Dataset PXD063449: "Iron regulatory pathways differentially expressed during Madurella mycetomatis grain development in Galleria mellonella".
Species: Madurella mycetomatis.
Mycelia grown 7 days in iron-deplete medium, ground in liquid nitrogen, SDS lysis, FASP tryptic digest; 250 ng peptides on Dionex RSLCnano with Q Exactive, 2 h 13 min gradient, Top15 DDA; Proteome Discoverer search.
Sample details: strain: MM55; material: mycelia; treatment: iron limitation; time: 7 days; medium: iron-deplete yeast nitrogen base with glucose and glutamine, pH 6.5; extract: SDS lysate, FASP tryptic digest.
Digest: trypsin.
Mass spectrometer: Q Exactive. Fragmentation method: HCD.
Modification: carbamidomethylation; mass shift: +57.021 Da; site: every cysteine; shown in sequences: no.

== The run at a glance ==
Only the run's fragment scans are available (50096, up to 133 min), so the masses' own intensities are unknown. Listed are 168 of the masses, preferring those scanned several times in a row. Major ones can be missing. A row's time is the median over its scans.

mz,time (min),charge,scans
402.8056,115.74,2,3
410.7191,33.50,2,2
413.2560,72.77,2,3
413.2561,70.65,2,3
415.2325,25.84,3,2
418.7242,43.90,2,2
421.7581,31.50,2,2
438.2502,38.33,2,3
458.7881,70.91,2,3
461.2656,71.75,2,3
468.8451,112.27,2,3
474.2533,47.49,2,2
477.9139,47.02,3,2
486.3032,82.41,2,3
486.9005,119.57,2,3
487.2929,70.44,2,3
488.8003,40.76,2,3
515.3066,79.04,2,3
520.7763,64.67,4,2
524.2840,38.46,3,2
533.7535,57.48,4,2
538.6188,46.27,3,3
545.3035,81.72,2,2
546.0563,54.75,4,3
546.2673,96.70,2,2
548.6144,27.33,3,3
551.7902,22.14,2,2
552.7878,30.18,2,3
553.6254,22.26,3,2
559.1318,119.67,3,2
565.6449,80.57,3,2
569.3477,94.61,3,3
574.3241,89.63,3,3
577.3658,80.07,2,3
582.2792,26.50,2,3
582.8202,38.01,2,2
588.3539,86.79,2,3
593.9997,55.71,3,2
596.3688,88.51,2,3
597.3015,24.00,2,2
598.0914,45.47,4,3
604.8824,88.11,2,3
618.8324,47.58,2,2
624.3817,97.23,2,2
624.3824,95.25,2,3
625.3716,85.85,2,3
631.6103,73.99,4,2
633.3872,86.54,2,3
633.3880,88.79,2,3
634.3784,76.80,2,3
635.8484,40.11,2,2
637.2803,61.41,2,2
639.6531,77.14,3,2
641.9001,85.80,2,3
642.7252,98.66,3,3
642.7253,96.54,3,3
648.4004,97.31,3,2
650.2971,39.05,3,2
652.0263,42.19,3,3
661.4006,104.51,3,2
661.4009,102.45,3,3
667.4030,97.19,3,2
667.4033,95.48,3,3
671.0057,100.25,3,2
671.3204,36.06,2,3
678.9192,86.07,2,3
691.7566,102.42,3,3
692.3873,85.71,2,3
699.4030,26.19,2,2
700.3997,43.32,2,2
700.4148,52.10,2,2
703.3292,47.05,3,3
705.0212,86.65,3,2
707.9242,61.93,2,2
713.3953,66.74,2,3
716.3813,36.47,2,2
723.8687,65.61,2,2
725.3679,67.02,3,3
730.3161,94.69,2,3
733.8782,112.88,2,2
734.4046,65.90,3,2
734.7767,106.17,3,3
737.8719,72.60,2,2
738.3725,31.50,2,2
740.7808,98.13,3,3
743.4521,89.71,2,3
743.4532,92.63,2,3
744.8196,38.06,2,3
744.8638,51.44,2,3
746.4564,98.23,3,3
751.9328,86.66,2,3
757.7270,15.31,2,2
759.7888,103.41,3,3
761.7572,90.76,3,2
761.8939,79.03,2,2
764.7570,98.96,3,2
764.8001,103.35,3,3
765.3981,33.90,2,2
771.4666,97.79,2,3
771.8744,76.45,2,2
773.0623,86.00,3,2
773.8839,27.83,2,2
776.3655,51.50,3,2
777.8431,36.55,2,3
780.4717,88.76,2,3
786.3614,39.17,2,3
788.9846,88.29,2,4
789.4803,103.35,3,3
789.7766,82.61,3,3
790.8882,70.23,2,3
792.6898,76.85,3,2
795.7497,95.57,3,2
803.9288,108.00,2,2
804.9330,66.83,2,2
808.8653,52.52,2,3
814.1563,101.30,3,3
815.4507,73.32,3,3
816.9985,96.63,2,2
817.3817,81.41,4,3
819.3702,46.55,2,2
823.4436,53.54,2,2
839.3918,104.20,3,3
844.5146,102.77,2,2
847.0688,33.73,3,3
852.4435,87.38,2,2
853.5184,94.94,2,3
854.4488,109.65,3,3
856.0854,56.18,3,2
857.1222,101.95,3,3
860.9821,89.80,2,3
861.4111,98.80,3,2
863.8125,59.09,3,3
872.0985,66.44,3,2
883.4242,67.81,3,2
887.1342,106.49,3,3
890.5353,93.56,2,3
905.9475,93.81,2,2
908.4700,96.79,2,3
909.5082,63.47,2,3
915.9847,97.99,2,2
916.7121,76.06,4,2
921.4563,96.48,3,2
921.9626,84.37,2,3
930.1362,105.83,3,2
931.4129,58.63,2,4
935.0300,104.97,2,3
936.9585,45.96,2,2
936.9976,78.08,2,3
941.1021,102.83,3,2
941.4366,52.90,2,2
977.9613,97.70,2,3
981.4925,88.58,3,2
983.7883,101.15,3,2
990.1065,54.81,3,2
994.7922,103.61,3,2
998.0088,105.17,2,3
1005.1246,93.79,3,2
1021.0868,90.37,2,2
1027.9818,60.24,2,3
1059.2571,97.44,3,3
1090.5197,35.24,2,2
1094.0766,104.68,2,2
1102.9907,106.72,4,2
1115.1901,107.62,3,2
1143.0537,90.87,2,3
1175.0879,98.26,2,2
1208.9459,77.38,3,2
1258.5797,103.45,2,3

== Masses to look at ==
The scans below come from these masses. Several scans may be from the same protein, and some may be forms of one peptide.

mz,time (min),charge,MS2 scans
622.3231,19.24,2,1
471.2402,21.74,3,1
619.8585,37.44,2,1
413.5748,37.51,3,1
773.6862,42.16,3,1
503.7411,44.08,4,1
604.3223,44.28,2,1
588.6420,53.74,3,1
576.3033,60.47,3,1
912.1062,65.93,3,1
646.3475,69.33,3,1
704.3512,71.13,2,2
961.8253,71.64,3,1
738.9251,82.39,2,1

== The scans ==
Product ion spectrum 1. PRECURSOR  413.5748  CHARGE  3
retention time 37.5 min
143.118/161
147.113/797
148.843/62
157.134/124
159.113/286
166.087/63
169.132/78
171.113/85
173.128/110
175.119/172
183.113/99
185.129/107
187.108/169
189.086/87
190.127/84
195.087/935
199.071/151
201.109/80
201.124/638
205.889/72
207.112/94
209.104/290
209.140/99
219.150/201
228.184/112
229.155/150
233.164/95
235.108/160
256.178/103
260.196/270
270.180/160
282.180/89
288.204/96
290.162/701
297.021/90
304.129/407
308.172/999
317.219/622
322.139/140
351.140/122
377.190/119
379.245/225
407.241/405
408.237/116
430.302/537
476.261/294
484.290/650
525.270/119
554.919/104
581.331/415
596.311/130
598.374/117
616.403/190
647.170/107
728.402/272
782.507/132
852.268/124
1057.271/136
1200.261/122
Marked peaks: 143.118 is GL-CO internal; 147.113 is y1; 159.113 is y3²⁺; 171.113 is GL internal; 187.108 is VS internal; 195.087 is b2; 260.196 is y2; 270.180 is GLV internal; 290.162 is b3-H2O; 308.172 is b3; 317.219 is y3; 379.245 is a4; 407.241 is b4; 430.302 is y4; 476.261 is b5-H2O; 616.403 is y6
Proposed peptides:
  HGLVSESVLGLK (confident)
From: D-arabinono-1,4-lactone oxidase (MMYC01_203976, A0A175W6R2)

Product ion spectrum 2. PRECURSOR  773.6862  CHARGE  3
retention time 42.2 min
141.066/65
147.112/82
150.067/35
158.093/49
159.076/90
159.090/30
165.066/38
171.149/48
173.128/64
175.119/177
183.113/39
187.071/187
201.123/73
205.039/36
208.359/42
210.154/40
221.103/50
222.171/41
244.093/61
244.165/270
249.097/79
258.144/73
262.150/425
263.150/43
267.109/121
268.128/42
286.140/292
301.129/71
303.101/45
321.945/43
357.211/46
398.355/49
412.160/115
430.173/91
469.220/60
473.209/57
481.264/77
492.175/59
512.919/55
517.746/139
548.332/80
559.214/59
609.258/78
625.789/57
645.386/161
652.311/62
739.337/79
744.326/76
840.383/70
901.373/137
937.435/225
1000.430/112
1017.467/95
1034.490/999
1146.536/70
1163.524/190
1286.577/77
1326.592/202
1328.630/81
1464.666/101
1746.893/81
Marked peaks: 158.093 is y1-NH3; 159.076 is a2; 175.119 is y1; 187.071 is b2; 244.093 is QD internal; 249.097 is EH-H2O internal; 258.144 is a3; 262.150 is y2; 267.109 is EH internal; 268.128 is b3-H2O; 286.140 is b3; 301.129 is HY internal; 412.160 is EHY-H2O internal; 430.173 is EHY internal; 469.220 is y8²⁺; 517.746 is y9²⁺; 559.214 is EHYE internal; 652.311 is y5; 739.337 is y6; 840.383 is y7; 937.435 is y8; 1017.467 is y18²⁺; 1034.490 is y9; 1163.524 is y10; 1326.592 is y11
Proposed peptides:
  ADVVGEGVEHYEPPTSFQDSR (confident)
From: D-arabinono-1,4-lactone oxidase (MMYC01_203976, A0A175W6R2)

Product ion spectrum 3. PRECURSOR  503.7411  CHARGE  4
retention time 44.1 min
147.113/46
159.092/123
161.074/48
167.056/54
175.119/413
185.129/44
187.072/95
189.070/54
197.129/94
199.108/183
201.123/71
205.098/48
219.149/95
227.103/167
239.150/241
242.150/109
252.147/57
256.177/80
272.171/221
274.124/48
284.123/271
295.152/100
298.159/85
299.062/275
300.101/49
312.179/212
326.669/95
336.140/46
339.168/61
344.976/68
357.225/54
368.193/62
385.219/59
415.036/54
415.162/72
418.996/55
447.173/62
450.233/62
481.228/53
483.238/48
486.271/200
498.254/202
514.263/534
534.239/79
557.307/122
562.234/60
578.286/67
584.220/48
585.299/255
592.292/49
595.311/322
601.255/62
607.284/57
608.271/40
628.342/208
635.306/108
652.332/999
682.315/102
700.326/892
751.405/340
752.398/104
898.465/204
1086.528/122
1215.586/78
Marked peaks: 159.092 is Imm-W; 161.074 is GM-CO internal; 175.119 is y1; 187.072 is AD internal; 189.070 is GM internal; 199.108 is y4³⁺; 227.103 is PE internal; 239.150 is b2-NH3; 256.177 is b2; 284.123 is ADP internal; 295.152 is y2-NH3; 298.159 is y4²⁺; 312.179 is y2; 326.669 is y5²⁺; 336.140 is GMF internal; 357.225 is a3; 368.193 is b3-NH3; 385.219 is b3; 415.162 is PEGM internal; 481.228 is y3-NH3; 486.271 is a4; 498.254 is y3; 514.263 is b4; 557.307 is a5; 562.234 is PEGMF internal; 578.286 is y4-NH3; 585.299 is b5; 595.311 is y4; 635.306 is y5-NH3; 652.332 is y5; 682.315 is b6-H2O; 700.326 is b6; 751.405 is y6; 898.465 is y7; 1086.528 is y9; 1215.586 is y10
Proposed peptides:
  VREEADPEGMFVGPWHR (confident)
From: D-arabinono-1,4-lactone oxidase (MMYC01_203976, A0A175W6R2)

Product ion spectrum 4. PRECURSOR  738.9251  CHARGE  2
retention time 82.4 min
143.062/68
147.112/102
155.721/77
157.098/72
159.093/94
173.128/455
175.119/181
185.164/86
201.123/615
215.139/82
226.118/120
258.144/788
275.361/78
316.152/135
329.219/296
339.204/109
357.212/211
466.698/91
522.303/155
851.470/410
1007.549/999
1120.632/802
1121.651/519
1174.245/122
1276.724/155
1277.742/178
Marked peaks: 157.098 is GV internal; 173.128 is a2; 175.119 is y1; 201.123 is b2; 258.144 is b3; 316.152 is SEV internal; 329.219 is a4; 339.204 is b4-H2O; 357.212 is b4; 522.303 is y4; 851.470 is y7; 1007.549 is y9; 1120.632 is y10; 1276.724 is y12
Proposed peptides:
  SLGVIGVISEVTFR (confident)
From: D-arabinono-1,4-lactone oxidase (MMYC01_203976, A0A175W6R2)

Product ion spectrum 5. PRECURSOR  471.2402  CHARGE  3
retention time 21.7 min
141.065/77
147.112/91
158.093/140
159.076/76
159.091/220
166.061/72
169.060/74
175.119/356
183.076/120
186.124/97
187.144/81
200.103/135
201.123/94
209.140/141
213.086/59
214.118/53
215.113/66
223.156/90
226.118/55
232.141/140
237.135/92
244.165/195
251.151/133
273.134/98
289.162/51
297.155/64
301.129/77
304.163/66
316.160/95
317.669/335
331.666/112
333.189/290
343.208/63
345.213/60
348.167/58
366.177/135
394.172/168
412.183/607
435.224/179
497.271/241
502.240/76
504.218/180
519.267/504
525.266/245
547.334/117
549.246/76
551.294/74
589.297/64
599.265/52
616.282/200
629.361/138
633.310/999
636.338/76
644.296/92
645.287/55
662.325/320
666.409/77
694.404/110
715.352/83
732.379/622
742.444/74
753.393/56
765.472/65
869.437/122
Marked peaks: -
Proposed peptides: no reliable match

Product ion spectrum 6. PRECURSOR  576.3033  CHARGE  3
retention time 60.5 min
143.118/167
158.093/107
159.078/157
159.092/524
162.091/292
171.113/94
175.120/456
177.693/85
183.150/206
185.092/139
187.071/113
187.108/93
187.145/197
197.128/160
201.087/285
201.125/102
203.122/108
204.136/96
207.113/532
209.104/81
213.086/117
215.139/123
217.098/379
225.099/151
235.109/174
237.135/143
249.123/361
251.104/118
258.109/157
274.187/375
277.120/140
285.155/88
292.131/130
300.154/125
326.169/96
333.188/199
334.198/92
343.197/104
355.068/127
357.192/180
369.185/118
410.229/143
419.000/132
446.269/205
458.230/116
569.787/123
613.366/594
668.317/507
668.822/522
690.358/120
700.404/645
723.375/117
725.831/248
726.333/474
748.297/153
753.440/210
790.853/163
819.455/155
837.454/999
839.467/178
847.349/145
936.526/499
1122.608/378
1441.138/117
Marked peaks: 143.118 is GL-CO internal; 158.093 is y1-NH3; 159.078 is SA internal; 159.092 is Imm-W; 171.113 is GL internal; 175.120 is y1; 185.092 is SP internal; 187.071 is EG internal; 201.087 is AE internal; 207.113 is a2; 217.098 is b2-H2O; 225.099 is HS internal; 235.109 is b2; 237.135 is VH internal; 258.109 is AEG internal; 274.187 is y2; 300.154 is EGL internal; 357.192 is GLW internal; 410.229 is y7-H2O²⁺; 613.366 is y5; 700.404 is y6; 819.455 is y7-H2O; 837.454 is y7; 936.526 is y8; 1122.608 is y9
Proposed peptides:
  FSAEGLWVHSPLEVR (confident)
From: D-arabinono-1,4-lactone oxidase (MMYC01_203976, A0A175W6R2)

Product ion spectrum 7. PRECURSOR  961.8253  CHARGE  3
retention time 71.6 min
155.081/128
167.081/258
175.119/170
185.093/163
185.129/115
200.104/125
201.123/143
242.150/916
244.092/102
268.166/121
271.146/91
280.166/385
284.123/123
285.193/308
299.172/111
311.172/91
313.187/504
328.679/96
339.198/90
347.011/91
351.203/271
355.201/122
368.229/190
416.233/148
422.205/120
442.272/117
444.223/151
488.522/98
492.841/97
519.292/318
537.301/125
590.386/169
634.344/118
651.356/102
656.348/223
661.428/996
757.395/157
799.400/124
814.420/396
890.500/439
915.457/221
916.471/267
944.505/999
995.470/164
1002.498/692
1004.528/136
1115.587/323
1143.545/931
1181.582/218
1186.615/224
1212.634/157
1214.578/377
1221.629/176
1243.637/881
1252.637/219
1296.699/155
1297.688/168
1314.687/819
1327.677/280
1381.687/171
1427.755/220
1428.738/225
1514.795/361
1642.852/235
Marked peaks: 167.081 is PS-H2O internal; 175.119 is y1; 185.093 is PS internal; 185.129 is LA internal; 200.104 is AGA internal; 201.123 is SL internal; 242.150 is b3; 244.092 is NE internal; 285.193 is a4; 313.187 is b4; 328.679 is y6²⁺; 416.233 is a5; 444.223 is b5; 519.292 is y5; 656.348 is y6; 757.395 is y7; 814.420 is y8; 915.457 is y9; 1002.498 is y10; 1115.587 is y11; 1186.615 is y12; 1243.637 is y13; 1314.687 is y14; 1427.755 is y15; 1514.795 is y16; 1642.852 is y17
Proposed peptides:
  AGLAMPSLGSINEQSIAGAISTGTHGSSLR (confident)
From: D-arabinono-1,4-lactone oxidase (MMYC01_203976, A0A175W6R2)

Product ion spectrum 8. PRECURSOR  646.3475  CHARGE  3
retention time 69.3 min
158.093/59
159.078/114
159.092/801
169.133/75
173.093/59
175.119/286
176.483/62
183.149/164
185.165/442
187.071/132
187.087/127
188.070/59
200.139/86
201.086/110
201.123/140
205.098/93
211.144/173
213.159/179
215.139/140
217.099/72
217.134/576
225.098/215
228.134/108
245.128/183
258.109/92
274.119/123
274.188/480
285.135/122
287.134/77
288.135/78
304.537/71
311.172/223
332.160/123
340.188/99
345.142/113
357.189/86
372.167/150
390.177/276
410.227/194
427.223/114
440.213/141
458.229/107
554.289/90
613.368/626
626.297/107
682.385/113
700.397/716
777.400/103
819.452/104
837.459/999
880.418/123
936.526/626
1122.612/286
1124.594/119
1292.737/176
Against scan 6, this peptide measures about 210.13 Da heavier. Shared peaks include that scan's y1, y2, y5, y6, y7, y8 and y9.
Marked peaks: 158.093 is y1-NH3; 159.078 is SA internal; 159.092 is Imm-W; 173.093 is AE-CO internal; 175.119 is y1; 183.149 is a2; 187.071 is EG internal; 201.086 is AE internal; 211.144 is b2; 217.134 is PF-CO internal; 225.098 is HS internal; 245.128 is PF internal; 258.109 is AEG internal; 274.188 is y2; 332.160 is PFS internal; 340.188 is PLE internal; 345.142 is SAEG internal; 357.189 is GLW internal; 410.227 is y7-H2O²⁺; 613.368 is y5; 682.385 is y6-H2O; 700.397 is y6; 819.452 is y7-H2O; 837.459 is y7; 936.526 is y8; 1122.612 is y9
Proposed peptides:
  IPFSAEGLWVHSPLEVR (confident)
From: D-arabinono-1,4-lactone oxidase (MMYC01_203976, A0A175W6R2)

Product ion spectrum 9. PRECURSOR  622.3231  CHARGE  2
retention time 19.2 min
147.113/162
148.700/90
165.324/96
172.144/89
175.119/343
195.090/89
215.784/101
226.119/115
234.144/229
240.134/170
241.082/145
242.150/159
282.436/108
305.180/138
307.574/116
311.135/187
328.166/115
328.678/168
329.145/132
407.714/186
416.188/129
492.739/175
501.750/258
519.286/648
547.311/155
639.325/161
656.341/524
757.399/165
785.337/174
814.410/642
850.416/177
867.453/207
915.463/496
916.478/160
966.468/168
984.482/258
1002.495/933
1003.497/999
Against scan 7, this peptide measures about 1639.82 Da lighter. Shared peaks include that scan's y1, y5, y6, y6²⁺, y7, y8, y9 and y10.
Marked peaks: 175.119 is y1; 242.150 is b3; 328.678 is y6²⁺; 407.714 is y8²⁺; 492.739 is y10-H2O²⁺; 501.750 is y10²⁺; 519.286 is y5; 639.325 is y6-NH3; 656.341 is y6; 757.399 is y7; 814.410 is y8; 915.463 is y9; 984.482 is y10-H2O; 1002.495 is y10; 1003.497 is y10 13C
Proposed peptides:
  GAISTGTHGSSLR (confident)
From: D-arabinono-1,4-lactone oxidase (MMYC01_203976, A0A175W6R2)

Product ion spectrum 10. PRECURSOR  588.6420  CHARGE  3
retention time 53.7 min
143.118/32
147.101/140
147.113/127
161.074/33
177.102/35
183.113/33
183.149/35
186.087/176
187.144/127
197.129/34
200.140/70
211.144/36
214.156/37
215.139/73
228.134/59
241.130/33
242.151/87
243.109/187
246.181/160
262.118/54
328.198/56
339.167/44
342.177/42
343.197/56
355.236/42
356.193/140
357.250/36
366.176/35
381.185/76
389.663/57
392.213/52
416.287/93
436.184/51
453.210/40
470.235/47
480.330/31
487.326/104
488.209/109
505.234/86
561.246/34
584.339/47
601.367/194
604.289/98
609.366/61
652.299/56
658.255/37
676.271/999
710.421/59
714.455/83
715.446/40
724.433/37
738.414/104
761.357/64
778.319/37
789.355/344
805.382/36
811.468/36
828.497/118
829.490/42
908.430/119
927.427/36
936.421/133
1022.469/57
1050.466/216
Marked peaks: 147.113 is y1; 392.213 is y4; 480.330 is b4; 505.234 is y10-NH3²⁺; 609.366 is b5; 652.299 is y6; 710.421 is a6; 738.414 is b6; 927.427 is y9
Proposed peptides:
  RLPLEEVGFAMEGSTK (probable)
From: D-arabinono-1,4-lactone oxidase (MMYC01_203976, A0A175W6R2)

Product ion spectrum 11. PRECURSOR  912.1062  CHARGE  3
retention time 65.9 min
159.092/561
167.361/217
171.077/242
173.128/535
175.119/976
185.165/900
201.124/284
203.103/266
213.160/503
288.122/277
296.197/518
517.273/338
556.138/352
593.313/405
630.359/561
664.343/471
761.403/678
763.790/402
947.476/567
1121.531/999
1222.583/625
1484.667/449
Marked peaks: 159.092 is Imm-W; 173.128 is VT-CO internal; 175.119 is y1; 185.165 is a2; 201.124 is VT internal; 213.160 is b2; 296.197 is b3-H2O; 517.273 is y4; 630.359 is y5; 761.403 is y6; 947.476 is y7; 1121.531 is y9; 1222.583 is y10
Proposed peptides:
  LVTVGSGHSPSDLTCTSSWMLNLDR as its M+1 isotope (probable)
From: D-arabinono-1,4-lactone oxidase (MMYC01_203976, A0A175W6R2)

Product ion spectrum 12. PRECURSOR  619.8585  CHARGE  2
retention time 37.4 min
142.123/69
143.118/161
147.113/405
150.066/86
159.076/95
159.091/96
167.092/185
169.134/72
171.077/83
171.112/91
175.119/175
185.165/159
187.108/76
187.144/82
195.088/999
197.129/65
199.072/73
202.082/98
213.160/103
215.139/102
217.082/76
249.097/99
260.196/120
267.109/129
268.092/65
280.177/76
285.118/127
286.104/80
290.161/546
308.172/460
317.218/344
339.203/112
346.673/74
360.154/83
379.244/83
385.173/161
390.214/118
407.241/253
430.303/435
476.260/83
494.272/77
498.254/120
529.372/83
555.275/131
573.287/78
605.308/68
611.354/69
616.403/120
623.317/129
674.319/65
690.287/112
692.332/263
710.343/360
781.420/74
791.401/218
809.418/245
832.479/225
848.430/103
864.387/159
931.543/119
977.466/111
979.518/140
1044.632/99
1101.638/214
Same neutral mass as scan 1, at another charge and at about the same time. Shared peaks include scan 1's b2, b3, b4, y1, y2, y3, y4 and y6.
Marked peaks: 143.118 is GL-CO internal; 147.113 is y1; 167.092 is a2; 171.112 is GL internal; 185.165 is LV-CO internal; 187.108 is VS internal; 195.088 is b2; 199.072 is SE-H2O internal; 213.160 is LV internal; 217.082 is SE internal; 260.196 is y2; 280.177 is a3; 290.161 is b3-H2O; 308.172 is b3; 317.218 is y3; 346.673 is b7-H2O²⁺; 379.244 is a4; 407.241 is b4; 430.303 is y4; 476.260 is b5-H2O; 494.272 is b5; 529.372 is y5; 605.308 is b6-H2O; 616.403 is y6; 623.317 is b6; 692.332 is b7-H2O; 710.343 is b7; 781.420 is a8; 791.401 is b8-H2O; 809.418 is b8; 832.479 is y8; 931.543 is y9; 979.518 is b10; 1044.632 is y10
Proposed peptides:
  HGLVSESVLGLK (confident)
From: D-arabinono-1,4-lactone oxidase (MMYC01_203976, A0A175W6R2)

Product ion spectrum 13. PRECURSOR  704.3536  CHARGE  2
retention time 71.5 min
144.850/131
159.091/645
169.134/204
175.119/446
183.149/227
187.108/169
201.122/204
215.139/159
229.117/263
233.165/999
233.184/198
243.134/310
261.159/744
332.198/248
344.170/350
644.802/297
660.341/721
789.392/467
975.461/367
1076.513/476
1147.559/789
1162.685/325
Marked peaks: 159.091 is Imm-W; 175.119 is y1; 215.139 is EL-CO internal; 233.165 is a2; 243.134 is EL internal; 261.159 is b2; 332.198 is b3; 344.170 is y2-NH3; 660.341 is y5; 789.392 is y6; 975.461 is y7; 1076.513 is y8; 1147.559 is y9
Proposed peptides:
  IFATWEGELWR (confident)
From: D-arabinono-1,4-lactone oxidase (MMYC01_203976, A0A175W6R2)

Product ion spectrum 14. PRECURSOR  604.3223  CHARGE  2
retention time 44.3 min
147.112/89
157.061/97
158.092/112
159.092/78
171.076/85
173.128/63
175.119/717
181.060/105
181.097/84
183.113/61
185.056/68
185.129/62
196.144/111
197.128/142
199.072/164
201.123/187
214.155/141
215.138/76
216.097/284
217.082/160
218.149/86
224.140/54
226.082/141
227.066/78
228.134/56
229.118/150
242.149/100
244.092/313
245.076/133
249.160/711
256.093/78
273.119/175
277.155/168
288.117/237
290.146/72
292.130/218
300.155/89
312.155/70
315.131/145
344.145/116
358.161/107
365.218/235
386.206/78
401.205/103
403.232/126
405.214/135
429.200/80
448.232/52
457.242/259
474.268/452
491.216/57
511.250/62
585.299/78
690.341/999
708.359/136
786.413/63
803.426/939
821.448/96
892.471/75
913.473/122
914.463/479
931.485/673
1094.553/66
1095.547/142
Marked peaks: 158.092 is y1-NH3; 173.128 is LS-CO internal; 175.119 is y1; 183.113 is LS-H2O internal; 185.129 is AL internal; 199.072 is SE-H2O internal; 201.123 is LS internal; 214.155 is QL-CO internal; 217.082 is SE internal; 229.118 is LD internal; 242.149 is QL internal; 249.160 is a2; 273.119 is y2-NH3; 277.155 is b2; 288.117 is SEA internal; 290.146 is y2; 292.130 is YQ internal; 300.155 is ALD internal; 386.206 is y3-NH3; 401.205 is LSEA internal; 403.232 is y3; 405.214 is b3; 429.200 is EALD internal; 457.242 is y4-NH3; 474.268 is y4; 585.299 is y5-H2O; 690.341 is y6; 803.426 is y7; 913.473 is y8-H2O; 914.463 is y8-NH3; 931.485 is y8; 1094.553 is y9
Proposed peptides:
  LYQLSEALDR (confident)
From: D-arabinono-1,4-lactone oxidase (MMYC01_203976, A0A175W6R2)

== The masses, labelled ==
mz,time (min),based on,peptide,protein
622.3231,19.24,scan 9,GAISTGTHGSSLR,"D-arabinono-1,4-lactone oxidase (A0A175W6R2)"
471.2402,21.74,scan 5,unassigned,-
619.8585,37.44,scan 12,HGLVSESVLGLK,"D-arabinono-1,4-lactone oxidase (A0A175W6R2)"
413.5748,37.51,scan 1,HGLVSESVLGLK,"D-arabinono-1,4-lactone oxidase (A0A175W6R2)"
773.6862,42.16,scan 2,ADVVGEGVEHYEPPTSFQDSR,"D-arabinono-1,4-lactone oxidase (A0A175W6R2)"
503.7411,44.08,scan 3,VREEADPEGMFVGPWHR,"D-arabinono-1,4-lactone oxidase (A0A175W6R2)"
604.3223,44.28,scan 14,LYQLSEALDR,"D-arabinono-1,4-lactone oxidase (A0A175W6R2)"
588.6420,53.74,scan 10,RLPLEEVGFAMEGSTK,"D-arabinono-1,4-lactone oxidase (A0A175W6R2)"
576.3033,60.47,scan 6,FSAEGLWVHSPLEVR,"D-arabinono-1,4-lactone oxidase (A0A175W6R2)"
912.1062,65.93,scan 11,LVTVGSGHSPSDLTCTSSWMLNLDR as its M+1 isotope,"D-arabinono-1,4-lactone oxidase (A0A175W6R2)"
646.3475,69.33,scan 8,IPFSAEGLWVHSPLEVR,"D-arabinono-1,4-lactone oxidase (A0A175W6R2)"
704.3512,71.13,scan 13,IFATWEGELWR,"D-arabinono-1,4-lactone oxidase (A0A175W6R2)"
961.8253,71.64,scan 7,AGLAMPSLGSINEQSIAGAISTGTHGSSLR,"D-arabinono-1,4-lactone oxidase (A0A175W6R2)"
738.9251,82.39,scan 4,SLGVIGVISEVTFR,"D-arabinono-1,4-lactone oxidase (A0A175W6R2)"

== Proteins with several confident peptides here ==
- Scans 1, 2, 3, 4, 6, 7, 8, 9, 10, 11, 12, 13 and 14: 12 peptides of D-arabinono-1,4-lactone oxidase (MMYC01_203976, A0A175W6R2). These scans cover residues 74-98, 120-171, 197-210, 229-239, 260-280, 378-394, 486-502 and 515-530 of its 543 residues.